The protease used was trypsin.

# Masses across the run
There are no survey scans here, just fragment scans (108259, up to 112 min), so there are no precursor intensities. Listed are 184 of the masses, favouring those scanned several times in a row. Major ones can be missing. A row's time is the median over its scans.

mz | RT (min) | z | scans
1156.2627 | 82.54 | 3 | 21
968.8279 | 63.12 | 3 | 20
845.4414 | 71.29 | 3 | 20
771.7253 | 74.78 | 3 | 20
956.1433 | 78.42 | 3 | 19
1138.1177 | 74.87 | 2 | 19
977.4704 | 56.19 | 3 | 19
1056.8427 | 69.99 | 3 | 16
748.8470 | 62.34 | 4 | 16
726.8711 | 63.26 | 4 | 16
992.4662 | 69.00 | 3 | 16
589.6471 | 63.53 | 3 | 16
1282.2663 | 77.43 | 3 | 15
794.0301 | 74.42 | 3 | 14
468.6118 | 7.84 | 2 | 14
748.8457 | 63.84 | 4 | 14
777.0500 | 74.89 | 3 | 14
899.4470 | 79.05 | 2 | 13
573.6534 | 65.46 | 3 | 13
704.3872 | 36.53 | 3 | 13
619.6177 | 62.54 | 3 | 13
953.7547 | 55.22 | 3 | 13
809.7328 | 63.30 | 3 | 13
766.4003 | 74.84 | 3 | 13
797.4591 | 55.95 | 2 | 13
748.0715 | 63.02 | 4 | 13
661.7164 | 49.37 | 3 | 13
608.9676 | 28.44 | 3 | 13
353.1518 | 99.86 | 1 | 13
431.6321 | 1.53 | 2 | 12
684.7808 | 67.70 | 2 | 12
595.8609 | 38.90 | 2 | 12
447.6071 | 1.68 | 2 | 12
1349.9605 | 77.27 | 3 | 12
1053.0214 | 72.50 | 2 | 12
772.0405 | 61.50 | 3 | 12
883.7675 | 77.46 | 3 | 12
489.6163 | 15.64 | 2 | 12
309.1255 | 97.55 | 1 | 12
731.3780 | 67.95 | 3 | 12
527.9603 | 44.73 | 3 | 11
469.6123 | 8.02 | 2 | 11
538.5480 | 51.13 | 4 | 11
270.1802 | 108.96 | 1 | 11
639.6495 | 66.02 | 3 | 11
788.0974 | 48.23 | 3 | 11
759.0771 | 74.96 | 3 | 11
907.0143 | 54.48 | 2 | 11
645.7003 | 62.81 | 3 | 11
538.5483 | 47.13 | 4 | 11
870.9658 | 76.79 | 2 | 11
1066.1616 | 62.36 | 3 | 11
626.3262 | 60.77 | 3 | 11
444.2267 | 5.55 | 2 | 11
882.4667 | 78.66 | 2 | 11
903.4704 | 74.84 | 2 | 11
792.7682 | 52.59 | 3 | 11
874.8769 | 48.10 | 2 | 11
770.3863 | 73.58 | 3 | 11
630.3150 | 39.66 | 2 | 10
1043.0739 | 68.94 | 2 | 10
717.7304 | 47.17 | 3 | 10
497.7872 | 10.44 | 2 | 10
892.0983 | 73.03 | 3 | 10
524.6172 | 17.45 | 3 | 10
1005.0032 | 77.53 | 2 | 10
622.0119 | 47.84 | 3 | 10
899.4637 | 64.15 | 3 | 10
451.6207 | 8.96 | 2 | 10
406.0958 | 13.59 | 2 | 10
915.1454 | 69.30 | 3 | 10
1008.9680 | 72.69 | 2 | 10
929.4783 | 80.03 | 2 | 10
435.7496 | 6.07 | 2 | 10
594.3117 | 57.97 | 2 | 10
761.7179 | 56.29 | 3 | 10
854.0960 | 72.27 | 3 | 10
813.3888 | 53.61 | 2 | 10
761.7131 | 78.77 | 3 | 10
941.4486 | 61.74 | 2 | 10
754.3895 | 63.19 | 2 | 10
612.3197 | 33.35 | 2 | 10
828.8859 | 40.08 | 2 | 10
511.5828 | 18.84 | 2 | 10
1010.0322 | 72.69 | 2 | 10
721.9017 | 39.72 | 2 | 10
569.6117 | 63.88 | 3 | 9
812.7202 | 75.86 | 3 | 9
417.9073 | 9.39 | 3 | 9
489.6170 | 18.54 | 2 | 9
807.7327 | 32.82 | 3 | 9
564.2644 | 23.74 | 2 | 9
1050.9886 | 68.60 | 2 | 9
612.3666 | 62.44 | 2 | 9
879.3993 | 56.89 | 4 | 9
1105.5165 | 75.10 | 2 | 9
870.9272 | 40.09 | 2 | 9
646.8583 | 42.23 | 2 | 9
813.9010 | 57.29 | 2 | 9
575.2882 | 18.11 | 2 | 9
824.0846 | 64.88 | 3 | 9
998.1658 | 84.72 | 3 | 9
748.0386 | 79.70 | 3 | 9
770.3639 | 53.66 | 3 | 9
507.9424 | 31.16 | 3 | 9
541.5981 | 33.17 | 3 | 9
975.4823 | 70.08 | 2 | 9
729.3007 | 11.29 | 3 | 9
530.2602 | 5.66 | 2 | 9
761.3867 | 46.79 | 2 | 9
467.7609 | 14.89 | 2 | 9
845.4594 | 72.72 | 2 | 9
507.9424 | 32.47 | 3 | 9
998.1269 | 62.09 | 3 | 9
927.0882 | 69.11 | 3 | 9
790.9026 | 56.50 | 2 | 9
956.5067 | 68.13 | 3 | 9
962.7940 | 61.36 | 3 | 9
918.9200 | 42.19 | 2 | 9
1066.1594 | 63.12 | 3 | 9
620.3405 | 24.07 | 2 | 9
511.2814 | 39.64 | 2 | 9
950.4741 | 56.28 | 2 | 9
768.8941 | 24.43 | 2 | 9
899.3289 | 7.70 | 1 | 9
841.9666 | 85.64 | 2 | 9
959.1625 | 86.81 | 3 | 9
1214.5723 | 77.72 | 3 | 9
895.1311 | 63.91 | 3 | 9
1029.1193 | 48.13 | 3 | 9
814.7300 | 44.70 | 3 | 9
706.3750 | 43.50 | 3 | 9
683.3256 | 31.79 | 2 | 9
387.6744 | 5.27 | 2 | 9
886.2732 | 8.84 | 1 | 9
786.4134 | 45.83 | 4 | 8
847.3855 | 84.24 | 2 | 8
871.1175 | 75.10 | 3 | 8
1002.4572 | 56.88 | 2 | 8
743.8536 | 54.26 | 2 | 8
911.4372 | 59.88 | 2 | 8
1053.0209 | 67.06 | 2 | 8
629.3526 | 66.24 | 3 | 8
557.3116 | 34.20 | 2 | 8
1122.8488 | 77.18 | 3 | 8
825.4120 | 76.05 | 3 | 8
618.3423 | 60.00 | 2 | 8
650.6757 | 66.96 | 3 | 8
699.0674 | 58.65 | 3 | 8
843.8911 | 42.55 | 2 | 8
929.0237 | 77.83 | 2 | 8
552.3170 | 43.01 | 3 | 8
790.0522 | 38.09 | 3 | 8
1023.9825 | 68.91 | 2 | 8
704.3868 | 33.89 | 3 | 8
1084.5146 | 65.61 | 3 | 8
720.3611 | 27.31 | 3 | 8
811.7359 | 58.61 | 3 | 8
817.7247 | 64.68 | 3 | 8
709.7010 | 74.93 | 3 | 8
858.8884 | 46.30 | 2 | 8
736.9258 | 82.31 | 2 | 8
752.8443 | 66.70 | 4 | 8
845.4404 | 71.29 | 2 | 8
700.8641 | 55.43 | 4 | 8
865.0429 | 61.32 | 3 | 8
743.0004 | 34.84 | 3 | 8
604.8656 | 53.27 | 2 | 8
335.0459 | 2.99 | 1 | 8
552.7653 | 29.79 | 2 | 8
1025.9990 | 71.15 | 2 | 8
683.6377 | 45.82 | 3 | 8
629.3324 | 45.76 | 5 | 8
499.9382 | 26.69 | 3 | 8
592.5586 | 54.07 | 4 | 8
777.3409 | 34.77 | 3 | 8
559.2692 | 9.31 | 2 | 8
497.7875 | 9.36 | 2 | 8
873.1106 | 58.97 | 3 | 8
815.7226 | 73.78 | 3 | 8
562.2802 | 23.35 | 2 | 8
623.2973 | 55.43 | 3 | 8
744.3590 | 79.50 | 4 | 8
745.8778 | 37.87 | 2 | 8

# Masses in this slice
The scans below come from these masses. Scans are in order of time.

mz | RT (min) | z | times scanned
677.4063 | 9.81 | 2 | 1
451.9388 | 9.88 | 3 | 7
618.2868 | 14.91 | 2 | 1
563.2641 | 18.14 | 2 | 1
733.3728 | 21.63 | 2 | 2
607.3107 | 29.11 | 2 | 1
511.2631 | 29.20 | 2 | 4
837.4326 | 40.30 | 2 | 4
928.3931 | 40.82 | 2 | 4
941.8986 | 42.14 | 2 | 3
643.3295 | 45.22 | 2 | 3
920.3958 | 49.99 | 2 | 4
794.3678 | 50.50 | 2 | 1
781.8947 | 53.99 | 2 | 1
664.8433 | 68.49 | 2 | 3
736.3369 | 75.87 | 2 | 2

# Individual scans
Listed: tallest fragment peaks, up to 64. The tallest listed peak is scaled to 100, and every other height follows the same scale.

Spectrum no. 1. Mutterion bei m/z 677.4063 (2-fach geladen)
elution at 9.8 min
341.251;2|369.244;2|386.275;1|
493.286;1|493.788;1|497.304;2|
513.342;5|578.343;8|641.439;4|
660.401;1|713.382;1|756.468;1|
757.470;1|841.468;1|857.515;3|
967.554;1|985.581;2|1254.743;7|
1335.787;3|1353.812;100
First choice: VVGLQTDKPLKR
P(correct): 0.99
Fragment matches:
341.251;2 "a4"|369.244;2 "b4"|386.275;1 "?"|
493.286;1 "y8(2+)"|493.788;1 "y8(2+) 13C"|497.304;2 "b5"|
513.342;5 "y4"|578.343;8 "y10(2+)"|641.439;4 "y5"|
660.401;1 "?"|713.382;1 "b7"|756.468;1 "y6"|
757.470;1 "?"|841.468;1 "b8"|857.515;3 "y7"|
967.554;1 "y8-H2O"|985.581;2 "y8"|1254.743;7 "y11"|
1335.787;3 "?"|1353.812;100 "precursor"

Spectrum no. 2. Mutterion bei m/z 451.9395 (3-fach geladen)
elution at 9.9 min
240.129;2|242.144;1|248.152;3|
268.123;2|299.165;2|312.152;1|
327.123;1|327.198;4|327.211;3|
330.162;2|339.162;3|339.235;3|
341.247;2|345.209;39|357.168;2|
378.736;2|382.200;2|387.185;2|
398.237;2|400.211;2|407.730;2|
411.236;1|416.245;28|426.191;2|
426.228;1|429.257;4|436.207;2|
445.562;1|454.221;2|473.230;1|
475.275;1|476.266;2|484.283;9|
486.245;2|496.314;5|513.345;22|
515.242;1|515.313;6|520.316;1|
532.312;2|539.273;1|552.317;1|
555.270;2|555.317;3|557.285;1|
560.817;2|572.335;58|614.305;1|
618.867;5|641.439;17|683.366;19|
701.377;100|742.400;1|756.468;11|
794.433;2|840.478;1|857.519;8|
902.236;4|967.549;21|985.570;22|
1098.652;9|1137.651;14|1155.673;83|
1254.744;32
The same neutral mass as scan 1, in a different charge state and at about the same time. Shared peaks include scan 1's y4, y5, y6, y7, y8 and y11.
First choice: VVGLQTDKPLKR
P(correct): 0.99
Fragment matches:
240.129;2 "?"|242.144;1 "?"|248.152;3 "?"|
268.123;2 "?"|299.165;2 "?"|312.152;1 "?"|
327.123;1 "?"|327.198;4 "?"|327.211;3 "?"|
330.162;2 "?"|339.162;3 "?"|339.235;3 "int(KPL)"|
341.247;2 "?"|345.209;39 "?"|357.168;2 "?"|
378.736;2 "y6(2+)"|382.200;2 "?"|387.185;2 "?"|
398.237;2 "int(VGLQ)"|400.211;2 "?"|407.730;2 "?"|
411.236;1 "?"|416.245;28 "?"|426.191;2 "?"|
426.228;1 "?"|429.257;4 "y7(2+)"|436.207;2 "?"|
445.562;1 "?"|454.221;2 "?"|473.230;1 "int(QTDK)"|
475.275;1 "?"|476.266;2 "?"|484.283;9 "y8-H2O(2+)"|
486.245;2 "?"|496.314;5 "?"|513.345;22 "y4"|
515.242;1 "?"|515.313;6 "?"|520.316;1 "?"|
532.312;2 "?"|539.273;1 "?"|552.317;1 "?"|
555.270;2 "?"|555.317;3 "?"|557.285;1 "?"|
560.817;2 "?"|572.335;58 "?"|614.305;1 "?"|
618.867;5 "y11-H2O(2+)"|641.439;17 "y5"|683.366;19 "?"|
701.377;100 "?"|742.400;1 "?"|756.468;11 "y6"|
794.433;2 "?"|840.478;1 "y7-NH3"|857.519;8 "y7"|
902.236;4 "?"|967.549;21 "?"|985.570;22 "y8"|
1098.652;9 "y9"|1137.651;14 "?"|1155.673;83 "y10"|
1254.744;32 "y11"

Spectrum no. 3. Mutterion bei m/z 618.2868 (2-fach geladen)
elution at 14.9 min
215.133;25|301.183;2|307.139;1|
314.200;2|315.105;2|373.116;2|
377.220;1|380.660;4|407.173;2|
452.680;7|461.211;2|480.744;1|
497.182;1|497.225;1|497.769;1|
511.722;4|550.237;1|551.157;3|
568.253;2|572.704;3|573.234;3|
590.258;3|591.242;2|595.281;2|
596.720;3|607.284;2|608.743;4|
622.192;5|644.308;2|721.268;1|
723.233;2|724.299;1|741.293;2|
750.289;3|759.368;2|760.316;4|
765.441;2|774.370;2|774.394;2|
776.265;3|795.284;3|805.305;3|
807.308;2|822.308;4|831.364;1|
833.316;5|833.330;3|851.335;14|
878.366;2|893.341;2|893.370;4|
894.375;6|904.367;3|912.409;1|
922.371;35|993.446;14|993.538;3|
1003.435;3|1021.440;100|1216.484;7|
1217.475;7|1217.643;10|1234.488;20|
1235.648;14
First choice: KATC(cam)EC(cam)TAVPV
P(correct): 0.99
Fragment matches:
215.133;25 "?"|301.183;2 "b3"|307.139;1 "?"|
314.200;2 "?"|315.105;2 "?"|373.116;2 "?"|
377.220;1 "?"|380.660;4 "?"|407.173;2 "?"|
452.680;7 "b8-H2O(2+)"|461.211;2 "b4"|480.744;1 "?"|
497.182;1 "?"|497.225;1 "?"|497.769;1 "?"|
511.722;4 "?"|550.237;1 "?"|551.157;3 "int(TC(cam)EC(cam))"|
568.253;2 "?"|572.704;3 "?"|573.234;3 "b5-NH3"|
590.258;3 "b5"|591.242;2 "?"|595.281;2 "?"|
596.720;3 "?"|607.284;2 "?"|608.743;4 "?"|
622.192;5 "?"|644.308;2 "?"|721.268;1 "?"|
723.233;2 "?"|724.299;1 "?"|741.293;2 "?"|
750.289;3 "b6"|759.368;2 "?"|760.316;4 "?"|
765.441;2 "?"|774.370;2 "?"|774.394;2 "?"|
776.265;3 "?"|795.284;3 "?"|805.305;3 "?"|
807.308;2 "?"|822.308;4 "?"|831.364;1 "?"|
833.316;5 "?"|833.330;3 "b7-H2O"|851.335;14 "b7"|
878.366;2 "?"|893.341;2 "?"|893.370;4 "?"|
894.375;6 "a8"|904.367;3 "b8-H2O"|912.409;1 "?"|
922.371;35 "b8"|993.446;14 "a9"|993.538;3 "?"|
1003.435;3 "b9-H2O"|1021.440;100 "b9"|1216.484;7 "?"|
1217.475;7 "?"|1217.643;10 "?"|1234.488;20 "?"|
1235.648;14 "?"

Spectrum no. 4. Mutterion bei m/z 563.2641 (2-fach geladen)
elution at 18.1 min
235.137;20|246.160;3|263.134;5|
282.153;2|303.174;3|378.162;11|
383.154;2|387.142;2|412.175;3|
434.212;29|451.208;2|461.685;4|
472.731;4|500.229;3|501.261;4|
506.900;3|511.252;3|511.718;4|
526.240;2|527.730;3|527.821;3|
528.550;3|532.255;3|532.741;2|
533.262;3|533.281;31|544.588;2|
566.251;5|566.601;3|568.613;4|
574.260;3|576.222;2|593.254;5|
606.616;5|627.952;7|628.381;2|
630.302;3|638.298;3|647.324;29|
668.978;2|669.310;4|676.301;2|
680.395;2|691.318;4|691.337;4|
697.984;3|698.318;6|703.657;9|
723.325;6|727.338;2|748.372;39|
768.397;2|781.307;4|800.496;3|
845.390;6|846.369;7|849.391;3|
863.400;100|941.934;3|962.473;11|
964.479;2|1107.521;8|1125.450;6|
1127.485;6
First choice: YVDTNVMAGR
P(correct): 0.99
Fragment matches:
235.137;20 "a2"|246.160;3 "?"|263.134;5 "b2"|
282.153;2 "?"|303.174;3 "y3"|378.162;11 "b3"|
383.154;2 "?"|387.142;2 "?"|412.175;3 "?"|
434.212;29 "y4"|451.208;2 "?"|461.685;4 "?"|
472.731;4 "y9-H2O(2+)"|500.229;3 "?"|501.261;4 "?"|
506.900;3 "?"|511.252;3 "?"|511.718;4 "?"|
526.240;2 "?"|527.730;3 "?"|527.821;3 "?"|
528.550;3 "?"|532.255;3 "?"|532.741;2 "?"|
533.262;3 "?"|533.281;31 "y5"|544.588;2 "?"|
566.251;5 "?"|566.601;3 "?"|568.613;4 "?"|
574.260;3 "?"|576.222;2 "b5-NH3"|593.254;5 "b5"|
606.616;5 "?"|627.952;7 "?"|628.381;2 "?"|
630.302;3 "y6-NH3"|638.298;3 "?"|647.324;29 "y6"|
668.978;2 "?"|669.310;4 "?"|676.301;2 "?"|
680.395;2 "?"|691.318;4 "?"|691.337;4 "?"|
697.984;3 "?"|698.318;6 "?"|703.657;9 "?"|
723.325;6 "?"|727.338;2 "?"|748.372;39 "y7"|
768.397;2 "?"|781.307;4 "?"|800.496;3 "?"|
845.390;6 "y8-H2O"|846.369;7 "y8-NH3"|849.391;3 "?"|
863.400;100 "y8"|941.934;3 "?"|962.473;11 "y9"|
964.479;2 "?"|1107.521;8 "?"|1125.450;6 "?"|
1127.485;6 "?"

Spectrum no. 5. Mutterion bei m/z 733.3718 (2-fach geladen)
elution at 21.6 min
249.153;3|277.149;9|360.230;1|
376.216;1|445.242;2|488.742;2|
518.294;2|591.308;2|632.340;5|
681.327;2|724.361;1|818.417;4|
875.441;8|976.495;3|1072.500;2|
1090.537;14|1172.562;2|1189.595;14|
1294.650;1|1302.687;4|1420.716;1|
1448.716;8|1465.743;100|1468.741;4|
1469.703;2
First choice: YLVNTGWNGTGKR
P(correct): 0.99
Fragment matches:
249.153;3 "a2"|277.149;9 "b2"|360.230;1 "y3"|
376.216;1 "b3"|445.242;2 "?"|488.742;2 "y9(2+)"|
518.294;2 "y5"|591.308;2 "b5"|632.340;5 "y6"|
681.327;2 "?"|724.361;1 "precursor-H2O(2+)"|818.417;4 "y7"|
875.441;8 "y8"|976.495;3 "y9"|1072.500;2 "y10-H2O"|
1090.537;14 "y10"|1172.562;2 "y11-NH3"|1189.595;14 "y11"|
1294.650;1 "?"|1302.687;4 "y12"|1420.716;1 "?"|
1448.716;8 "?"|1465.743;100 "precursor"|1468.741;4 "?"|
1469.703;2 "?"

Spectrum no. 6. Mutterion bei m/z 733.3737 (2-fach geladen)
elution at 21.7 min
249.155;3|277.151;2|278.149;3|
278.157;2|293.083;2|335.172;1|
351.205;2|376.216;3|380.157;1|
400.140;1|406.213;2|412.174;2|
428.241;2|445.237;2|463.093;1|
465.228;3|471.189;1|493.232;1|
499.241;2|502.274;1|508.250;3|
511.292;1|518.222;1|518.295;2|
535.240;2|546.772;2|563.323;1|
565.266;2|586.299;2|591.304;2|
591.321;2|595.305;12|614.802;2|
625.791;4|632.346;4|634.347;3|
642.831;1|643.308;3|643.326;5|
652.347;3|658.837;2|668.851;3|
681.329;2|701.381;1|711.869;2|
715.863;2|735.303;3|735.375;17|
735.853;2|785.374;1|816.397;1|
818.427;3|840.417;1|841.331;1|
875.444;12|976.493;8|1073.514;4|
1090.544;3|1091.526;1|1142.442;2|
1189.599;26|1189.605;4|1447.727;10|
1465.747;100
The same precursor as scan 5 and at about the same time. The peaks in common include scan 5's b5, y5, y6, y7, y8, y9, y10 and y11.
First choice: YLVNTGWNGTGKR
P(correct): 0.99
Fragment matches:
249.155;3 "a2"|277.151;2 "b2"|278.149;3 "?"|
278.157;2 "?"|293.083;2 "?"|335.172;1 "?"|
351.205;2 "?"|376.216;3 "b3"|380.157;1 "?"|
400.140;1 "?"|406.213;2 "?"|412.174;2 "?"|
428.241;2 "?"|445.237;2 "?"|463.093;1 "?"|
465.228;3 "?"|471.189;1 "?"|493.232;1 "?"|
499.241;2 "?"|502.274;1 "?"|508.250;3 "?"|
511.292;1 "?"|518.222;1 "?"|518.295;2 "y5"|
535.240;2 "?"|546.772;2 "?"|563.323;1 "?"|
565.266;2 "?"|586.299;2 "y11-H2O(2+)"|591.304;2 "?"|
591.321;2 "b5"|595.305;12 "y11(2+)"|614.802;2 "?"|
625.791;4 "?"|632.346;4 "y6"|634.347;3 "?"|
642.831;1 "y12-H2O(2+)"|643.308;3 "?"|643.326;5 "y12-NH3(2+)"|
652.347;3 "?"|658.837;2 "?"|668.851;3 "?"|
681.329;2 "?"|701.381;1 "?"|711.869;2 "?"|
715.863;2 "?"|735.303;3 "?"|735.375;17 "?"|
735.853;2 "?"|785.374;1 "?"|816.397;1 "b7-H2O"|
818.427;3 "y7"|840.417;1 "?"|841.331;1 "?"|
875.444;12 "y8"|976.493;8 "y9"|1073.514;4 "y10-NH3"|
1090.544;3 "y10"|1091.526;1 "?"|1142.442;2 "?"|
1189.599;26 "?"|1189.605;4 "y11"|1447.727;10 "?"|
1465.747;100 "precursor"

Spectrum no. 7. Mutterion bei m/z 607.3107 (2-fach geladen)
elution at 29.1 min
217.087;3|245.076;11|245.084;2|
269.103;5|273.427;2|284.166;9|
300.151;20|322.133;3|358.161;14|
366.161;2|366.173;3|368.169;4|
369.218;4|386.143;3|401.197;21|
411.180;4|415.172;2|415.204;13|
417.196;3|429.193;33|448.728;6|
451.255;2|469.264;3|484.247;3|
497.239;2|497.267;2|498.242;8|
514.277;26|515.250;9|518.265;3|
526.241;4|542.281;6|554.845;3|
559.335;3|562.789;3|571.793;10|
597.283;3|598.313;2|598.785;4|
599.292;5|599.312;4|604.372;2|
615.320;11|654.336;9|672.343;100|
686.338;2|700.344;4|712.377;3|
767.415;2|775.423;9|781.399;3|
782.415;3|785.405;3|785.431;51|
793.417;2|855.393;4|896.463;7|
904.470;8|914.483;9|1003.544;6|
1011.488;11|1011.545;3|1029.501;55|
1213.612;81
First choice: ALDELGTVMHK
P(correct): 0.99
Fragment matches:
217.087;3 "?"|245.076;11 "int(DE)"|245.084;2 "?"|
269.103;5 "int(MH)"|273.427;2 "?"|284.166;9 "y2"|
300.151;20 "b3"|322.133;3 "?"|358.161;14 "int(LDE)"|
366.161;2 "?"|366.173;3 "?"|368.169;4 "int(VMH)"|
369.218;4 "?"|386.143;3 "?"|401.197;21 "a4"|
411.180;4 "b4-H2O"|415.172;2 "?"|415.204;13 "y3"|
417.196;3 "?"|429.193;33 "b4"|448.728;6 "y8-H2O(2+)"|
451.255;2 "?"|469.264;3 "?"|484.247;3 "?"|
497.239;2 "?"|497.267;2 "?"|498.242;8 "?"|
514.277;26 "y4"|515.250;9 "y9(2+)"|518.265;3 "?"|
526.241;4 "?"|542.281;6 "b5"|554.845;3 "?"|
559.335;3 "?"|562.789;3 "y10-H2O(2+)"|571.793;10 "y10(2+)"|
597.283;3 "?"|598.313;2 "precursor-H2O(2+)"|598.785;4 "?"|
599.292;5 "?"|599.312;4 "b6"|604.372;2 "?"|
615.320;11 "y5"|654.336;9 "y6-H2O"|672.343;100 "y6"|
686.338;2 "?"|700.344;4 "b7"|712.377;3 "?"|
767.415;2 "y7-H2O"|775.423;9 "?"|781.399;3 "b8-H2O"|
782.415;3 "?"|785.405;3 "?"|785.431;51 "y7"|
793.417;2 "?"|855.393;4 "?"|896.463;7 "y8-H2O"|
904.470;8 "?"|914.483;9 "y8"|1003.544;6 "?"|
1011.488;11 "y9-H2O"|1011.545;3 "?"|1029.501;55 "y9"|
1213.612;81 "precursor"

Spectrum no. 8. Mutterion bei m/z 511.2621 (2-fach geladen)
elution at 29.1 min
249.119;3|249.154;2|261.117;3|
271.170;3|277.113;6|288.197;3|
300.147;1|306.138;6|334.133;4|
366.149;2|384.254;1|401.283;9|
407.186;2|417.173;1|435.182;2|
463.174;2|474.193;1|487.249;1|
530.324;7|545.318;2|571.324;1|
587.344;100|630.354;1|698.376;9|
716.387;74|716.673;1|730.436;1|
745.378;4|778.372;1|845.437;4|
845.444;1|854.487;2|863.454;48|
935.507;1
First choice: YSPSGELIR
P(correct): 0.70
Fragment matches:
249.119;3 "?"|249.154;2 "?"|261.117;3 "?"|
271.170;3 "?"|277.113;6 "?"|288.197;3 "?"|
300.147;1 "?"|306.138;6 "?"|334.133;4 "?"|
366.149;2 "?"|384.254;1 "y3-NH3"|401.283;9 "y3"|
407.186;2 "?"|417.173;1 "b4-H2O"|435.182;2 "b4"|
463.174;2 "?"|474.193;1 "b5-H2O"|487.249;1 "?"|
530.324;7 "y4"|545.318;2 "?"|571.324;1 "?"|
587.344;100 "y5"|630.354;1 "?"|698.376;9 "?"|
716.387;74 "?"|716.673;1 "?"|730.436;1 "?"|
745.378;4 "?"|778.372;1 "?"|845.437;4 "?"|
845.444;1 "?"|854.487;2 "?"|863.454;48 "?"|
935.507;1 "?"

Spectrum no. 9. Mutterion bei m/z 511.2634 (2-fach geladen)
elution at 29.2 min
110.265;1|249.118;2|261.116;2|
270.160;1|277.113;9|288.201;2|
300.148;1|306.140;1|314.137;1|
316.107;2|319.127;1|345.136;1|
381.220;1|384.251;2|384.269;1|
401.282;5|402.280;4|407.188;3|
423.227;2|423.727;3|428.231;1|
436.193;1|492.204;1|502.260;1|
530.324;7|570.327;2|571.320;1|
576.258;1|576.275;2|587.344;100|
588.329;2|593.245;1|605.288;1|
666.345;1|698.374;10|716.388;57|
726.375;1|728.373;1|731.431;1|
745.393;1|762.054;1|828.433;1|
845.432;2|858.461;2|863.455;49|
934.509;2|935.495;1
First choice: YSPSGELIR
P(correct): 0.95
Fragment matches:
110.265;1 "?"|249.118;2 "?"|261.116;2 "?"|
270.160;1 "?"|277.113;9 "?"|288.201;2 "y2"|
300.148;1 "?"|306.140;1 "?"|314.137;1 "?"|
316.107;2 "?"|319.127;1 "?"|345.136;1 "?"|
381.220;1 "?"|384.251;2 "?"|384.269;1 "?"|
401.282;5 "y3"|402.280;4 "?"|407.188;3 "?"|
423.227;2 "?"|423.727;3 "?"|428.231;1 "?"|
436.193;1 "?"|492.204;1 "b5"|502.260;1 "precursor-H2O(2+)"|
530.324;7 "y4"|570.327;2 "?"|571.320;1 "?"|
576.258;1 "?"|576.275;2 "?"|587.344;100 "y5"|
588.329;2 "?"|593.245;1 "?"|605.288;1 "?"|
666.345;1 "?"|698.374;10 "?"|716.388;57 "?"|
726.375;1 "?"|728.373;1 "?"|731.431;1 "?"|
745.393;1 "?"|762.054;1 "?"|828.433;1 "?"|
845.432;2 "?"|858.461;2 "y8"|863.455;49 "?"|
934.509;2 "?"|935.495;1 "?"

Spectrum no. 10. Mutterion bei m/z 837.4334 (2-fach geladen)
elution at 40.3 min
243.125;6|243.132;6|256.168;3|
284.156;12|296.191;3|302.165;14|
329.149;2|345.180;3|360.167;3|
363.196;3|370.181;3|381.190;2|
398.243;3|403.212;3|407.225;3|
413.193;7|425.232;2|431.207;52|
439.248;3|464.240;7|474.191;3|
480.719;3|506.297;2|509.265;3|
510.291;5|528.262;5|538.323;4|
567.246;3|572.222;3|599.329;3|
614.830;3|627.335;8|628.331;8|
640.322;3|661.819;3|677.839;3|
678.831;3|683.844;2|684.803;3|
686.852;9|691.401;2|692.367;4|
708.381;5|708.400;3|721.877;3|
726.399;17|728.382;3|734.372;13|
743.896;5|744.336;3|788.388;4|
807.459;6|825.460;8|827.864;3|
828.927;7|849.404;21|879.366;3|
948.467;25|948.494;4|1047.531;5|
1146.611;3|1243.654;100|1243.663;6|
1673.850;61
First choice: TSLEPVVVDGNVTTSR
P(correct): 0.99
Fragment matches:
243.125;6 "?"|243.132;6 "int(LE)"|256.168;3 "?"|
284.156;12 "b3-H2O"|296.191;3 "?"|302.165;14 "b3"|
329.149;2 "?"|345.180;3 "y3-H2O"|360.167;3 "?"|
363.196;3 "y3"|370.181;3 "?"|381.190;2 "?"|
398.243;3 "?"|403.212;3 "?"|407.225;3 "?"|
413.193;7 "b4-H2O"|425.232;2 "?"|431.207;52 "b4"|
439.248;3 "?"|464.240;7 "y4"|474.191;3 "?"|
480.719;3 "?"|506.297;2 "?"|509.265;3 "?"|
510.291;5 "int(PVVVD)"|528.262;5 "b5"|538.323;4 "?"|
567.246;3 "?"|572.222;3 "?"|599.329;3 "?"|
614.830;3 "?"|627.335;8 "b6"|628.331;8 "?"|
640.322;3 "?"|661.819;3 "?"|677.839;3 "y13-H2O(2+)"|
678.831;3 "?"|683.844;2 "?"|684.803;3 "?"|
686.852;9 "y13(2+)"|691.401;2 "?"|692.367;4 "?"|
708.381;5 "?"|708.400;3 "b7-H2O"|721.877;3 "?"|
726.399;17 "b7"|728.382;3 "?"|734.372;13 "y7"|
743.896;5 "?"|744.336;3 "?"|788.388;4 "?"|
807.459;6 "b8-H2O"|825.460;8 "b8"|827.864;3 "?"|
828.927;7 "precursor-NH3(2+)"|849.404;21 "y8"|879.366;3 "?"|
948.467;25 "y9"|948.494;4 "?"|1047.531;5 "y10"|
1146.611;3 "y11"|1243.654;100 "?"|1243.663;6 "y12"|
1673.850;61 "precursor"

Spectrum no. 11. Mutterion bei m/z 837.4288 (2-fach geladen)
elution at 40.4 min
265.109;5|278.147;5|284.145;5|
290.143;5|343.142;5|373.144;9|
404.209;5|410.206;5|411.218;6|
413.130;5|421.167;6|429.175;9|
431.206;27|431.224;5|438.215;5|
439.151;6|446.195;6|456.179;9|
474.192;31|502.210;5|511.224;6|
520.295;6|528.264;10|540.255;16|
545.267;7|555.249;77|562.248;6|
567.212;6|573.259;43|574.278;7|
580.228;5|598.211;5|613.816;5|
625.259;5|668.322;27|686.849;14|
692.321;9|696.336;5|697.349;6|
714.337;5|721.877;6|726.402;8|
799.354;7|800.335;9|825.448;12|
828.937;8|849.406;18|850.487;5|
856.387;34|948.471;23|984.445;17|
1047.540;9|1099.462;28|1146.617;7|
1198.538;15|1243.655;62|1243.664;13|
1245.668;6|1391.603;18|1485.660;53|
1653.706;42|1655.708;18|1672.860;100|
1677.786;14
Same precursor as scan 10 and at about the same time. Shared peaks include scan 10's b5, b7, y8, y9, y10, y11, y12 and y13(2+).
First choice: TSLEPVVVDGNVTTSR
P(correct): 0.90
Fragment matches:
265.109;5 "?"|278.147;5 "?"|284.145;5 "?"|
290.143;5 "?"|343.142;5 "?"|373.144;9 "?"|
404.209;5 "?"|410.206;5 "?"|411.218;6 "?"|
413.130;5 "?"|421.167;6 "?"|429.175;9 "?"|
431.206;27 "b4"|431.224;5 "?"|438.215;5 "?"|
439.151;6 "?"|446.195;6 "?"|456.179;9 "?"|
474.192;31 "?"|502.210;5 "?"|511.224;6 "?"|
520.295;6 "?"|528.264;10 "b5"|540.255;16 "?"|
545.267;7 "?"|555.249;77 "?"|562.248;6 "?"|
567.212;6 "?"|573.259;43 "?"|574.278;7 "?"|
580.228;5 "?"|598.211;5 "?"|613.816;5 "y12-NH3(2+)"|
625.259;5 "?"|668.322;27 "?"|686.849;14 "y13(2+)"|
692.321;9 "?"|696.336;5 "?"|697.349;6 "?"|
714.337;5 "?"|721.877;6 "?"|726.402;8 "b7"|
799.354;7 "?"|800.335;9 "?"|825.448;12 "?"|
828.937;8 "?"|849.406;18 "y8"|850.487;5 "?"|
856.387;34 "?"|948.471;23 "y9"|984.445;17 "?"|
1047.540;9 "y10"|1099.462;28 "?"|1146.617;7 "y11"|
1198.538;15 "?"|1243.655;62 "?"|1243.664;13 "y12"|
1245.668;6 "?"|1391.603;18 "?"|1485.660;53 "?"|
1653.706;42 "?"|1655.708;18 "?"|1672.860;100 "?"|
1677.786;14 "?"

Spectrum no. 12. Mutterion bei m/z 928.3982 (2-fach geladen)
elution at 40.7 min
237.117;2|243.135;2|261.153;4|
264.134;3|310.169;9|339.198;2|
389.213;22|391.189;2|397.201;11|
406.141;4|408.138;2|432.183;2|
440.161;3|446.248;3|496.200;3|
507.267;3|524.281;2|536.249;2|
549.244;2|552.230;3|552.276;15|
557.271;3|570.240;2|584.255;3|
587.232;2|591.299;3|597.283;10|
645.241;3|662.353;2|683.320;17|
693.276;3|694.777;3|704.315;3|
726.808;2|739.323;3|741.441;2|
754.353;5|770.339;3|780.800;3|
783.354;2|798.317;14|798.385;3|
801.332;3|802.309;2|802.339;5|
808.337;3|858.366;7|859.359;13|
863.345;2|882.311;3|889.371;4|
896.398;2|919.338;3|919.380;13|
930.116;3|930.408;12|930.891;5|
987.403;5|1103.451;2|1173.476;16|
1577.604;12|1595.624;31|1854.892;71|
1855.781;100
First choice: FLQYMADEGGM(ox)EASYK
P(correct): 0.99
Fragment matches:
237.117;2 "?"|243.135;2 "?"|261.153;4 "b2"|
264.134;3 "?"|310.169;9 "y2"|339.198;2 "?"|
389.213;22 "b3"|391.189;2 "?"|397.201;11 "y3"|
406.141;4 "?"|408.138;2 "?"|432.183;2 "?"|
440.161;3 "?"|446.248;3 "?"|496.200;3 "?"|
507.267;3 "?"|524.281;2 "a4"|536.249;2 "int(LQYM)"|
549.244;2 "?"|552.230;3 "?"|552.276;15 "b4"|
557.271;3 "?"|570.240;2 "?"|584.255;3 "?"|
587.232;2 "y11(2+)"|591.299;3 "?"|597.283;10 "y5"|
645.241;3 "?"|662.353;2 "?"|683.320;17 "b5"|
693.276;3 "?"|694.777;3 "?"|704.315;3 "?"|
726.808;2 "?"|739.323;3 "?"|741.441;2 "?"|
754.353;5 "b6"|770.339;3 "?"|780.800;3 "?"|
783.354;2 "?"|798.317;14 "y14(2+)"|798.385;3 "?"|
801.332;3 "y7"|802.309;2 "?"|802.339;5 "?"|
808.337;3 "?"|858.366;7 "y8"|859.359;13 "?"|
863.345;2 "?"|882.311;3 "?"|889.371;4 "?"|
896.398;2 "?"|919.338;3 "?"|919.380;13 "precursor-H2O(2+)"|
930.116;3 "?"|930.408;12 "?"|930.891;5 "?"|
987.403;5 "y9"|1103.451;2 "?"|1173.476;16 "y11"|
1577.604;12 "y14-H2O"|1595.624;31 "y14"|1854.892;71 "?"|
1855.781;100 "precursor"

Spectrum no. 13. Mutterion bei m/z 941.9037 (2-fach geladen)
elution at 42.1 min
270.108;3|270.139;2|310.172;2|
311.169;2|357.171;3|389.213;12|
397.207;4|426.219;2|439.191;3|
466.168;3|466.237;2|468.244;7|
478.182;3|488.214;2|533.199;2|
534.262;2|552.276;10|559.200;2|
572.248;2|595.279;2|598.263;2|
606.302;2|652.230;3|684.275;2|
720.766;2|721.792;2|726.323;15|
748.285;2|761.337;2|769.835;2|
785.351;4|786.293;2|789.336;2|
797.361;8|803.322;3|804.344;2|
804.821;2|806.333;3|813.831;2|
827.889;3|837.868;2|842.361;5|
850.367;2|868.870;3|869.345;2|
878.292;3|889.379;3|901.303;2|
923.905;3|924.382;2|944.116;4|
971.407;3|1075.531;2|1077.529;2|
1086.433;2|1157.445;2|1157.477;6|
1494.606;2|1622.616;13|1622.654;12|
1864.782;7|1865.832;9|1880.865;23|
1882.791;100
First choice: no confident match

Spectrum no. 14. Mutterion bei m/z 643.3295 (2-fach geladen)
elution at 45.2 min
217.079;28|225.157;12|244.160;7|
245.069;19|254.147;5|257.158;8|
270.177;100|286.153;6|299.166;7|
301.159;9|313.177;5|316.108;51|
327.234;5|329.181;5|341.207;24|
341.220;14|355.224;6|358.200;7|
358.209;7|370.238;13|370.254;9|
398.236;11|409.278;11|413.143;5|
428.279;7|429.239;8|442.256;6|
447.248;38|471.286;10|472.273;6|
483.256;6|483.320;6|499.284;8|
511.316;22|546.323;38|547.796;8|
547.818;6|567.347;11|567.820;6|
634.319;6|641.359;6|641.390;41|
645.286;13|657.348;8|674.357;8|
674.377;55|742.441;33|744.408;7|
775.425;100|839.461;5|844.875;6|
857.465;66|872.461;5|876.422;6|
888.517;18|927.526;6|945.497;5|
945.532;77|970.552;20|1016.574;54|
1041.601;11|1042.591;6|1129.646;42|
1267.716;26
First choice: DEALDTGLLNPK
P(correct): 0.99
Fragment matches:
217.079;28 "a2"|225.157;12 "?"|244.160;7 "y2"|
245.069;19 "?"|254.147;5 "?"|257.158;8 "?"|
270.177;100 "?"|286.153;6 "?"|299.166;7 "?"|
301.159;9 "?"|313.177;5 "?"|316.108;51 "b3"|
327.234;5 "?"|329.181;5 "?"|341.207;24 "?"|
341.220;14 "?"|355.224;6 "?"|358.200;7 "?"|
358.209;7 "y3"|370.238;13 "?"|370.254;9 "?"|
398.236;11 "?"|409.278;11 "?"|413.143;5 "?"|
428.279;7 "?"|429.239;8 "y8(2+)"|442.256;6 "?"|
447.248;38 "?"|471.286;10 "y4"|472.273;6 "?"|
483.256;6 "?"|483.320;6 "?"|499.284;8 "?"|
511.316;22 "?"|546.323;38 "?"|547.796;8 "?"|
547.818;6 "?"|567.347;11 "y5-NH3"|567.820;6 "?"|
634.319;6 "precursor-H2O(2+)"|641.359;6 "?"|641.390;41 "y6"|
645.286;13 "?"|657.348;8 "?"|674.357;8 "?"|
674.377;55 "?"|742.441;33 "y7"|744.408;7 "?"|
775.425;100 "?"|839.461;5 "y8-H2O"|844.875;6 "?"|
857.465;66 "y8"|872.461;5 "?"|876.422;6 "?"|
888.517;18 "?"|927.526;6 "?"|945.497;5 "?"|
945.532;77 "?"|970.552;20 "y9"|1016.574;54 "?"|
1041.601;11 "y10"|1042.591;6 "?"|1129.646;42 "?"|
1267.716;26 "?"
Probable second peptide in the scan: GVLAGLTQVSNVK/2 at m/z 643.37, with b3 270.177, b5 398.236, y5 546.323, y6 674.377, y7 775.425, y9 945.532, y10 1016.574, y11 1129.646

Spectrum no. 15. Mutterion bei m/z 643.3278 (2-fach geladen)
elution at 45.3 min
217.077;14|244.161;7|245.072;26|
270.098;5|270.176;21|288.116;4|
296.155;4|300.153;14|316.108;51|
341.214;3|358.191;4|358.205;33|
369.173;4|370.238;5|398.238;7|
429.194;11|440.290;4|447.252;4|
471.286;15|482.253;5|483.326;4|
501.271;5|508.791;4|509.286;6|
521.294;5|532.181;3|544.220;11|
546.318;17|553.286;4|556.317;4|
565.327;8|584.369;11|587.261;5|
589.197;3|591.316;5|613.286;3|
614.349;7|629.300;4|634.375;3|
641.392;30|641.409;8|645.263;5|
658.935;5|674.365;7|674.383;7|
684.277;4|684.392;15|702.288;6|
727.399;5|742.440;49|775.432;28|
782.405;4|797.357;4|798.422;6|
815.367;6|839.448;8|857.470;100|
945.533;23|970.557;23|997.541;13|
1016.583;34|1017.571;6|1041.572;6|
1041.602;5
Same precursor as scan 14 and at about the same time. Shared peaks include that scan's y2, y3, y4, y6, y7, y8, y9 and y10.
First choice: DEALDTGLLNPK
P(correct): 0.99
Fragment matches:
217.077;14 "a2"|244.161;7 "y2"|245.072;26 "b2"|
270.098;5 "?"|270.176;21 "?"|288.116;4 "a3"|
296.155;4 "?"|300.153;14 "int(ALD)"|316.108;51 "b3"|
341.214;3 "?"|358.191;4 "?"|358.205;33 "y3"|
369.173;4 "?"|370.238;5 "?"|398.238;7 "?"|
429.194;11 "b4"|440.290;4 "?"|447.252;4 "?"|
471.286;15 "y4"|482.253;5 "?"|483.326;4 "?"|
501.271;5 "?"|508.791;4 "?"|509.286;6 "?"|
521.294;5 "y10(2+)"|532.181;3 "?"|544.220;11 "b5"|
546.318;17 "?"|553.286;4 "?"|556.317;4 "?"|
565.327;8 "?"|584.369;11 "y5"|587.261;5 "?"|
589.197;3 "?"|591.316;5 "?"|613.286;3 "?"|
614.349;7 "?"|629.300;4 "?"|634.375;3 "?"|
641.392;30 "y6"|641.409;8 "?"|645.263;5 "b6"|
658.935;5 "?"|674.365;7 "?"|674.383;7 "?"|
684.277;4 "b7-H2O"|684.392;15 "?"|702.288;6 "b7"|
727.399;5 "?"|742.440;49 "y7"|775.432;28 "?"|
782.405;4 "?"|797.357;4 "b8-H2O"|798.422;6 "?"|
815.367;6 "b8"|839.448;8 "y8-H2O"|857.470;100 "y8"|
945.533;23 "?"|970.557;23 "y9"|997.541;13 "?"|
1016.583;34 "?"|1017.571;6 "?"|1041.572;6 "?"|
1041.602;5 "y10"
Probable second peptide in the scan: GVLAGLTQVSNVK/2 at m/z 643.37, with b3 270.176, b4 341.214, b5 398.238, y4 447.252, y5 546.318, y9 945.533

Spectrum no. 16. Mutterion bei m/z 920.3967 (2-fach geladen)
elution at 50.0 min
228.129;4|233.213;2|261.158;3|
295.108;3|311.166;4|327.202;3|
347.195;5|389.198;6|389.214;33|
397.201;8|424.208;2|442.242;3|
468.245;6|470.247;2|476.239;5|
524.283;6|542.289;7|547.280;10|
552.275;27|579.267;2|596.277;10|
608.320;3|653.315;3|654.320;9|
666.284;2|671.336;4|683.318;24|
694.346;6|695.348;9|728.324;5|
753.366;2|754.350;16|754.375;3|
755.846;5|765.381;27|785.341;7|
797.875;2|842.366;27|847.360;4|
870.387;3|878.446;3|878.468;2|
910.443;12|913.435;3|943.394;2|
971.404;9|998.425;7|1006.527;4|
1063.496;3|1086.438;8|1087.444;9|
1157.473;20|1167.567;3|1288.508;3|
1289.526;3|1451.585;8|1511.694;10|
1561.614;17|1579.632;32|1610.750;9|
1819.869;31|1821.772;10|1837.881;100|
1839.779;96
Against scan 12, this peptide measures about 16.00 Da lighter. Recurring here: scan 12's b2, b3, b4, b5, b6 and y3. Moved by the same mass: scan 12's y7 to 785.341, y8 to 842.366, y9 to 971.404, y11 to 1157.473, y14 to 1579.632.
First choice: FLQYMADEGGMEASYK
P(correct): 0.99
Fragment matches:
228.129;4 "?"|233.213;2 "?"|261.158;3 "b2"|
295.108;3 "?"|311.166;4 "?"|327.202;3 "?"|
347.195;5 "?"|389.198;6 "?"|389.214;33 "b3"|
397.201;8 "y3"|424.208;2 "?"|442.242;3 "?"|
468.245;6 "y4"|470.247;2 "?"|476.239;5 "?"|
524.283;6 "a4"|542.289;7 "?"|547.280;10 "?"|
552.275;27 "b4"|579.267;2 "y5-H2O"|596.277;10 "?"|
608.320;3 "?"|653.315;3 "?"|654.320;9 "?"|
666.284;2 "b5-NH3"|671.336;4 "?"|683.318;24 "b5"|
694.346;6 "?"|695.348;9 "?"|728.324;5 "y6"|
753.366;2 "?"|754.350;16 "b6"|754.375;3 "?"|
755.846;5 "?"|765.381;27 "?"|785.341;7 "y7"|
797.875;2 "?"|842.366;27 "y8"|847.360;4 "?"|
870.387;3 "?"|878.446;3 "?"|878.468;2 "?"|
910.443;12 "?"|913.435;3 "?"|943.394;2 "?"|
971.404;9 "y9"|998.425;7 "b8"|1006.527;4 "?"|
1063.496;3 "?"|1086.438;8 "y10"|1087.444;9 "y10 13C"|
1157.473;20 "y11"|1167.567;3 "?"|1288.508;3 "y12"|
1289.526;3 "?"|1451.585;8 "y13"|1511.694;10 "?"|
1561.614;17 "y14-H2O"|1579.632;32 "y14"|1610.750;9 "?"|
1819.869;31 "?"|1821.772;10 "?"|1837.881;100 "?"|
1839.779;96 "precursor"
Probable second peptide in the scan: INVNTEC(cam)QLAFAEATR/2 at m/z 918.94, with b3 327.202, b5 542.289, y5 547.280, b6 671.336, y6 694.346, y7 765.381, y8 878.468, y9 1006.527

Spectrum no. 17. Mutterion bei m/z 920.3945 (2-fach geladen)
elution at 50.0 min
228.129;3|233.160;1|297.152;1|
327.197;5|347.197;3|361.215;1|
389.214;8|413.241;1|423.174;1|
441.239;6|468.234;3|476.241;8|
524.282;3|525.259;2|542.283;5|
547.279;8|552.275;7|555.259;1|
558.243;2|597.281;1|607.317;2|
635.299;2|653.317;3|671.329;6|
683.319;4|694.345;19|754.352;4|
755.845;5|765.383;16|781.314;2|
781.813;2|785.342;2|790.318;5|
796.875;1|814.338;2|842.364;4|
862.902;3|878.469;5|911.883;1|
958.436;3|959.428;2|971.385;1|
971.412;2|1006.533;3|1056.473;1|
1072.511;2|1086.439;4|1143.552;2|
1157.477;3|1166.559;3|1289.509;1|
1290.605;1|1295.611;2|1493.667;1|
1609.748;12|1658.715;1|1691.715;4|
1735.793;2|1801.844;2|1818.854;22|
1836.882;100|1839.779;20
Same precursor as scan 16 and at about the same time. The peaks in common include scan 16's b5, b6, y4, y7, y8, y9, y10 and y11.
First choice: FLQYMADEGGMEASYK
P(correct): 0.90
Fragment matches:
228.129;3 "?"|233.160;1 "a2"|297.152;1 "?"|
327.197;5 "?"|347.197;3 "?"|361.215;1 "a3"|
389.214;8 "b3"|413.241;1 "?"|423.174;1 "?"|
441.239;6 "?"|468.234;3 "y4"|476.241;8 "?"|
524.282;3 "a4"|525.259;2 "?"|542.283;5 "?"|
547.279;8 "?"|552.275;7 "b4"|555.259;1 "?"|
558.243;2 "?"|597.281;1 "y5"|607.317;2 "?"|
635.299;2 "?"|653.317;3 "?"|671.329;6 "?"|
683.319;4 "b5"|694.345;19 "?"|754.352;4 "b6"|
755.845;5 "?"|765.383;16 "?"|781.314;2 "y14-H2O(2+)"|
781.813;2 "y14-NH3(2+)"|785.342;2 "y7"|790.318;5 "y14(2+)"|
796.875;1 "?"|814.338;2 "?"|842.364;4 "y8"|
862.902;3 "?"|878.469;5 "?"|911.883;1 "precursor-NH3(2+)"|
958.436;3 "?"|959.428;2 "?"|971.385;1 "?"|
971.412;2 "y9"|1006.533;3 "?"|1056.473;1 "?"|
1072.511;2 "?"|1086.439;4 "y10"|1143.552;2 "?"|
1157.477;3 "y11"|1166.559;3 "?"|1289.509;1 "?"|
1290.605;1 "?"|1295.611;2 "?"|1493.667;1 "?"|
1609.748;12 "?"|1658.715;1 "?"|1691.715;4 "?"|
1735.793;2 "?"|1801.844;2 "?"|1818.854;22 "?"|
1836.882;100 "?"|1839.779;20 "precursor"
Probable second peptide in the scan: INVNTEC(cam)QLAFAEATR/2 at m/z 918.94, with b4 441.239, y4 476.241, y5 547.279, b6 671.329, y6 694.345, y7 765.383, y8 878.469, y10 1166.559, b11 1290.605, y14 1609.748

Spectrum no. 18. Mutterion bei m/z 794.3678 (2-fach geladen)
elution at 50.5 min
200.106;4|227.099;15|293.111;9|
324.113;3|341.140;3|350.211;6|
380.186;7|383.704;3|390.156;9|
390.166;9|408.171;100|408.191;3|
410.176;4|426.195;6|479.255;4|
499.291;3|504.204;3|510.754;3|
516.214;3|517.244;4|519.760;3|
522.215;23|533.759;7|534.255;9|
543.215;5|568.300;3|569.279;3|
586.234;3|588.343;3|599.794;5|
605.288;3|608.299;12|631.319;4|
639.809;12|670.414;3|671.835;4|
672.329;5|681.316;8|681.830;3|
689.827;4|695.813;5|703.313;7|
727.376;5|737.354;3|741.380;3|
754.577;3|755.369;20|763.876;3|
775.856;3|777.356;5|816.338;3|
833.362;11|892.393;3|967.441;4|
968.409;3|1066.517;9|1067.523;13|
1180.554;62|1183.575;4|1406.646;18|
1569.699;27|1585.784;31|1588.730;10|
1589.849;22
First choice: VLHEEFPDVNPEY
P(correct): 0.99
Fragment matches:
200.106;4 "?"|227.099;15 "int(PE)"|293.111;9 "y2-H2O"|
324.113;3 "?"|341.140;3 "int(NPE)"|350.211;6 "?"|
380.186;7 "int(LHE)"|383.704;3 "?"|390.156;9 "?"|
390.166;9 "y3-H2O"|408.171;100 "y3"|408.191;3 "?"|
410.176;4 "?"|426.195;6 "int(PDVN)"|479.255;4 "b4"|
499.291;3 "?"|504.204;3 "y4-H2O"|510.754;3 "?"|
516.214;3 "?"|517.244;4 "?"|519.760;3 "?"|
522.215;23 "y4"|533.759;7 "b9(2+)"|534.255;9 "?"|
543.215;5 "int(HEEF)"|568.300;3 "?"|569.279;3 "?"|
586.234;3 "?"|588.343;3 "?"|599.794;5 "?"|
605.288;3 "?"|608.299;12 "b5"|631.319;4 "?"|
639.809;12 "?"|670.414;3 "?"|671.835;4 "?"|
672.329;5 "?"|681.316;8 "?"|681.830;3 "?"|
689.827;4 "?"|695.813;5 "?"|703.313;7 "?"|
727.376;5 "a6"|737.354;3 "b6-H2O"|741.380;3 "?"|
754.577;3 "?"|755.369;20 "b6"|763.876;3 "?"|
775.856;3 "?"|777.356;5 "?"|816.338;3 "y7-NH3"|
833.362;11 "y7"|892.393;3 "?"|967.441;4 "b8"|
968.409;3 "?"|1066.517;9 "b9"|1067.523;13 "?"|
1180.554;62 "b10"|1183.575;4 "?"|1406.646;18 "b12"|
1569.699;27 "?"|1585.784;31 "?"|1588.730;10 "?"|
1589.849;22 "?"

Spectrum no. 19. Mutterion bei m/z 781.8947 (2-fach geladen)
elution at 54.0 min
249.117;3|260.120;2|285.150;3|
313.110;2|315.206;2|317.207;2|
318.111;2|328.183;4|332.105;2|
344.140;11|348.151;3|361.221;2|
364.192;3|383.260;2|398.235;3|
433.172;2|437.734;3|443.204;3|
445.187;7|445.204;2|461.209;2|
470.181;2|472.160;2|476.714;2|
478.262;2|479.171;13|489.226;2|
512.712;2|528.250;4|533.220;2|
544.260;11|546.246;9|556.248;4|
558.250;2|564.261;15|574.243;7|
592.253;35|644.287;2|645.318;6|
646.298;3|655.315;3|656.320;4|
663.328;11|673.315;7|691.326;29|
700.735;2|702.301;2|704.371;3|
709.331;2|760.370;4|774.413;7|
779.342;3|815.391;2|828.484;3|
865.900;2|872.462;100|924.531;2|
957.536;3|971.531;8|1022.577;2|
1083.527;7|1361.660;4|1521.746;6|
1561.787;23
First choice: FTDDLVPANC(cam)LVAK
P(correct): 0.90
Fragment matches:
249.117;3 "b2"|260.120;2 "?"|285.150;3 "?"|
313.110;2 "?"|315.206;2 "?"|317.207;2 "?"|
318.111;2 "?"|328.183;4 "int(DLV)"|332.105;2 "int(TDD)"|
344.140;11 "?"|348.151;3 "?"|361.221;2 "?"|
364.192;3 "?"|383.260;2 "?"|398.235;3 "?"|
433.172;2 "?"|437.734;3 "?"|443.204;3 "?"|
445.187;7 "int(TDDL)"|445.204;2 "?"|461.209;2 "?"|
470.181;2 "?"|472.160;2 "?"|476.714;2 "?"|
478.262;2 "?"|479.171;13 "b4"|489.226;2 "?"|
512.712;2 "?"|528.250;4 "?"|533.220;2 "?"|
544.260;11 "?"|546.246;9 "?"|556.248;4 "int(PANC(cam)L)"|
558.250;2 "?"|564.261;15 "a5"|574.243;7 "b5-H2O"|
592.253;35 "b5"|644.287;2 "?"|645.318;6 "?"|
646.298;3 "?"|655.315;3 "int(PANC(cam)LV)"|656.320;4 "?"|
663.328;11 "a6"|673.315;7 "b6-H2O"|691.326;29 "b6"|
700.735;2 "?"|702.301;2 "?"|704.371;3 "y6"|
709.331;2 "?"|760.370;4 "?"|774.413;7 "?"|
779.342;3 "?"|815.391;2 "?"|828.484;3 "?"|
865.900;2 "?"|872.462;100 "y8"|924.531;2 "?"|
957.536;3 "?"|971.531;8 "y9"|1022.577;2 "?"|
1083.527;7 "?"|1361.660;4 "?"|1521.746;6 "?"|
1561.787;23 "?"

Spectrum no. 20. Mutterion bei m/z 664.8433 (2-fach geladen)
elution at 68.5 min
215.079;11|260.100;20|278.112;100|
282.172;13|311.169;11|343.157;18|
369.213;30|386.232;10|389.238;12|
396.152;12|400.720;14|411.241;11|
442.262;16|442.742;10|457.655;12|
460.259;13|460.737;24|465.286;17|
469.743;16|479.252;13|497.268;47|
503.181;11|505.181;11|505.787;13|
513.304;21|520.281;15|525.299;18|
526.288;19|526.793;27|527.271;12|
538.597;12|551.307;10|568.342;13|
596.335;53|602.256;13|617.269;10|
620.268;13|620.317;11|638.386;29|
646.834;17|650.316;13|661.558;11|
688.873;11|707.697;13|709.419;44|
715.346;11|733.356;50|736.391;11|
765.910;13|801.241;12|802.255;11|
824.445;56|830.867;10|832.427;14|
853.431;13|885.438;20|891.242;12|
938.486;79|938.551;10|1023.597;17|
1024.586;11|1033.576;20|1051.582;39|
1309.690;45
First choice: APVTQVLDGGLC(cam)V
P(correct): 0.99
Fragment matches:
215.079;11 "?"|260.100;20 "?"|278.112;100 "y2"|
282.172;13 "?"|311.169;11 "?"|343.157;18 "int(LDGG)"|
369.213;30 "b4"|386.232;10 "?"|389.238;12 "?"|
396.152;12 "?"|400.720;14 "?"|411.241;11 "?"|
442.262;16 "int(TQVL)"|442.742;10 "?"|457.655;12 "?"|
460.259;13 "?"|460.737;24 "?"|465.286;17 "?"|
469.743;16 "?"|479.252;13 "b5-H2O"|497.268;47 "b5"|
503.181;11 "?"|505.181;11 "?"|505.787;13 "?"|
513.304;21 "?"|520.281;15 "?"|525.299;18 "int(PVTQV)"|
526.288;19 "?"|526.793;27 "?"|527.271;12 "?"|
538.597;12 "?"|551.307;10 "?"|568.342;13 "a6"|
596.335;53 "b6"|602.256;13 "y6-H2O"|617.269;10 "?"|
620.268;13 "y6"|620.317;11 "?"|638.386;29 "int(PVTQVL)"|
646.834;17 "?"|650.316;13 "?"|661.558;11 "?"|
688.873;11 "?"|707.697;13 "?"|709.419;44 "b7"|
715.346;11 "y7-H2O"|733.356;50 "y7"|736.391;11 "?"|
765.910;13 "?"|801.241;12 "?"|802.255;11 "?"|
824.445;56 "b8"|830.867;10 "?"|832.427;14 "y8"|
853.431;13 "?"|885.438;20 "?"|891.242;12 "?"|
938.486;79 "b10"|938.551;10 "?"|1023.597;17 "?"|
1024.586;11 "?"|1033.576;20 "b11-H2O"|1051.582;39 "b11"|
1309.690;45 "?"

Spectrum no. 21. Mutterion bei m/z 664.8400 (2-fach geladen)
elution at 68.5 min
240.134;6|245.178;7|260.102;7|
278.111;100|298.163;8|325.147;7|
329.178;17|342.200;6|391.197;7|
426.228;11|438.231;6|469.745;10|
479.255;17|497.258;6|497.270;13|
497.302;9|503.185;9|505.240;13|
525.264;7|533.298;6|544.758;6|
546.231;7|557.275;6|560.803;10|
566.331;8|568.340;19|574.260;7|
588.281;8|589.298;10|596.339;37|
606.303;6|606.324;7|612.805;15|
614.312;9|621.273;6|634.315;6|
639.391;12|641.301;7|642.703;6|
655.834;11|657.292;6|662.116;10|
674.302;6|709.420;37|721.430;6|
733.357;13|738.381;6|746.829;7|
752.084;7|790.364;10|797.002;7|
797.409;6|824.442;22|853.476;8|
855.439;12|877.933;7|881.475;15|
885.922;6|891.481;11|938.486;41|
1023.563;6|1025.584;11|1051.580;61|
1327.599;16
Same precursor as scan 20 and at about the same time. Recurring here: scan 20's b5, b6, b7, b8, b10, b11, y2 and y7.
First choice: APVTQVLDGGLC(cam)V
P(correct): 0.99
Fragment matches:
240.134;6 "?"|245.178;7 "?"|260.102;7 "y2-H2O"|
278.111;100 "y2"|298.163;8 "?"|325.147;7 "?"|
329.178;17 "int(VTQ)"|342.200;6 "?"|391.197;7 "y3"|
426.228;11 "?"|438.231;6 "?"|469.745;10 "?"|
479.255;17 "b5-H2O"|497.258;6 "?"|497.270;13 "b5"|
497.302;9 "?"|503.185;9 "?"|505.240;13 "y5"|
525.264;7 "?"|533.298;6 "?"|544.758;6 "?"|
546.231;7 "?"|557.275;6 "?"|560.803;10 "?"|
566.331;8 "?"|568.340;19 "a6"|574.260;7 "?"|
588.281;8 "?"|589.298;10 "?"|596.339;37 "b6"|
606.303;6 "?"|606.324;7 "?"|612.805;15 "?"|
614.312;9 "?"|621.273;6 "?"|634.315;6 "?"|
639.391;12 "?"|641.301;7 "?"|642.703;6 "?"|
655.834;11 "precursor-H2O(2+)"|657.292;6 "?"|662.116;10 "?"|
674.302;6 "?"|709.420;37 "b7"|721.430;6 "?"|
733.357;13 "y7"|738.381;6 "?"|746.829;7 "?"|
752.084;7 "?"|790.364;10 "?"|797.002;7 "?"|
797.409;6 "?"|824.442;22 "b8"|853.476;8 "a9"|
855.439;12 "?"|877.933;7 "?"|881.475;15 "b9"|
885.922;6 "?"|891.481;11 "?"|938.486;41 "b10"|
1023.563;6 "?"|1025.584;11 "?"|1051.580;61 "b11"|
1327.599;16 "?"

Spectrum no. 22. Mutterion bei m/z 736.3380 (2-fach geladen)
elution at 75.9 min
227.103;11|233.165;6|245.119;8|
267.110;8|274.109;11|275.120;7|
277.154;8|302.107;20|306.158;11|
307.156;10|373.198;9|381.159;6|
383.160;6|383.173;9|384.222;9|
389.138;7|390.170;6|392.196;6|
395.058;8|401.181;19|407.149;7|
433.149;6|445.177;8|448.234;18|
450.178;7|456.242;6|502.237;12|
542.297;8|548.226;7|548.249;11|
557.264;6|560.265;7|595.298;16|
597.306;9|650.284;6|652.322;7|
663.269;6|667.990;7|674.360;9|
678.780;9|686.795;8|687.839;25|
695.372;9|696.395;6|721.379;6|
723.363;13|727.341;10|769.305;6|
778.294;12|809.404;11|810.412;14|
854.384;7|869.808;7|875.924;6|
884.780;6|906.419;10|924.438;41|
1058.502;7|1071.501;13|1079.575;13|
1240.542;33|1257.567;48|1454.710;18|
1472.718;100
First choice: VDWFDDVFATEK
P(correct): 0.99
Fragment matches:
227.103;11 "?"|233.165;6 "?"|245.119;8 "?"|
267.110;8 "?"|274.109;11 "?"|275.120;7 "?"|
277.154;8 "?"|302.107;20 "?"|306.158;11 "?"|
307.156;10 "?"|373.198;9 "?"|381.159;6 "?"|
383.160;6 "?"|383.173;9 "b3-H2O"|384.222;9 "?"|
389.138;7 "?"|390.170;6 "?"|392.196;6 "?"|
395.058;8 "?"|401.181;19 "b3"|407.149;7 "?"|
433.149;6 "?"|445.177;8 "?"|448.234;18 "y4"|
450.178;7 "?"|456.242;6 "?"|502.237;12 "?"|
542.297;8 "?"|548.226;7 "?"|548.249;11 "b4"|
557.264;6 "?"|560.265;7 "?"|595.298;16 "y5"|
597.306;9 "?"|650.284;6 "?"|652.322;7 "?"|
663.269;6 "b5"|667.990;7 "?"|674.360;9 "?"|
678.780;9 "?"|686.795;8 "y11(2+)"|687.839;25 "?"|
695.372;9 "?"|696.395;6 "?"|721.379;6 "?"|
723.363;13 "?"|727.341;10 "precursor-H2O(2+)"|769.305;6 "?"|
778.294;12 "b6"|809.404;11 "y7"|810.412;14 "?"|
854.384;7 "?"|869.808;7 "?"|875.924;6 "?"|
884.780;6 "?"|906.419;10 "y8-H2O"|924.438;41 "y8"|
1058.502;7 "?"|1071.501;13 "y9"|1079.575;13 "?"|
1240.542;33 "y10-NH3"|1257.567;48 "y10"|1454.710;18 "?"|
1472.718;100 "?"

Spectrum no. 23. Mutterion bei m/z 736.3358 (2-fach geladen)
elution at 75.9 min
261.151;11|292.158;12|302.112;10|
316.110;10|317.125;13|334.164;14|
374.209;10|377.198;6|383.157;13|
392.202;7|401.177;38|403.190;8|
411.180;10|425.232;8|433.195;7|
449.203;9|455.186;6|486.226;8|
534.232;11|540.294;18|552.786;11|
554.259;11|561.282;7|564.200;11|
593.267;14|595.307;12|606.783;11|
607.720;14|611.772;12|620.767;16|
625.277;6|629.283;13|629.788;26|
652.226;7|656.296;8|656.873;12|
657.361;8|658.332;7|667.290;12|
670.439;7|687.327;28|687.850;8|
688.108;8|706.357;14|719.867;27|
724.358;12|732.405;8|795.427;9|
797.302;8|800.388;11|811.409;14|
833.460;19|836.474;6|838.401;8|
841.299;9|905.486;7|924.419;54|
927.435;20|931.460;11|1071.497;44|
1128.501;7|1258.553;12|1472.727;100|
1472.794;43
The same precursor as scan 22 and at about the same time. The peaks in common include that scan's b3, y5, y8 and y9.
First choice: VDWFDDVFATEK
P(correct): 0.90
Fragment matches:
261.151;11 "?"|292.158;12 "?"|302.112;10 "?"|
316.110;10 "?"|317.125;13 "?"|334.164;14 "?"|
374.209;10 "?"|377.198;6 "y3"|383.157;13 "?"|
392.202;7 "?"|401.177;38 "b3"|403.190;8 "?"|
411.180;10 "?"|425.232;8 "?"|433.195;7 "?"|
449.203;9 "?"|455.186;6 "?"|486.226;8 "?"|
534.232;11 "?"|540.294;18 "?"|552.786;11 "?"|
554.259;11 "?"|561.282;7 "?"|564.200;11 "?"|
593.267;14 "?"|595.307;12 "y5"|606.783;11 "?"|
607.720;14 "?"|611.772;12 "?"|620.767;16 "y10-NH3(2+)"|
625.277;6 "?"|629.283;13 "y10(2+)"|629.788;26 "?"|
652.226;7 "?"|656.296;8 "?"|656.873;12 "?"|
657.361;8 "?"|658.332;7 "?"|667.290;12 "?"|
670.439;7 "?"|687.327;28 "?"|687.850;8 "?"|
688.108;8 "?"|706.357;14 "?"|719.867;27 "?"|
724.358;12 "?"|732.405;8 "?"|795.427;9 "?"|
797.302;8 "?"|800.388;11 "?"|811.409;14 "?"|
833.460;19 "?"|836.474;6 "?"|838.401;8 "?"|
841.299;9 "?"|905.486;7 "?"|924.419;54 "y8"|
927.435;20 "?"|931.460;11 "?"|1071.497;44 "y9"|
1128.501;7 "?"|1258.553;12 "?"|1472.727;100 "?"|
1472.794;43 "?"

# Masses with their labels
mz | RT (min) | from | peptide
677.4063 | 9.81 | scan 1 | VVGLQTDKPLKR
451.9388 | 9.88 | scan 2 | VVGLQTDKPLKR
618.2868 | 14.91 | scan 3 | KATC(cam)EC(cam)TAVPV
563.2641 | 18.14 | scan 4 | YVDTNVMAGR
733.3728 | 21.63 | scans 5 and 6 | YLVNTGWNGTGKR
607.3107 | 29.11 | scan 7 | ALDELGTVMHK
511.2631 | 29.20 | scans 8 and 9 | YSPSGELIR
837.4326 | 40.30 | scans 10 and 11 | TSLEPVVVDGNVTTSR
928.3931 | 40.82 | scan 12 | FLQYMADEGGM(ox)EASYK
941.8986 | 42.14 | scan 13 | unknown
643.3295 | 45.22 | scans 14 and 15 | DEALDTGLLNPK
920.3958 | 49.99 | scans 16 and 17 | FLQYMADEGGMEASYK
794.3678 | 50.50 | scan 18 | VLHEEFPDVNPEY
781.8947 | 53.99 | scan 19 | FTDDLVPANC(cam)LVAK
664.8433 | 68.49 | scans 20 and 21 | APVTQVLDGGLC(cam)V
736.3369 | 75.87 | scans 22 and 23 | VDWFDDVFATEK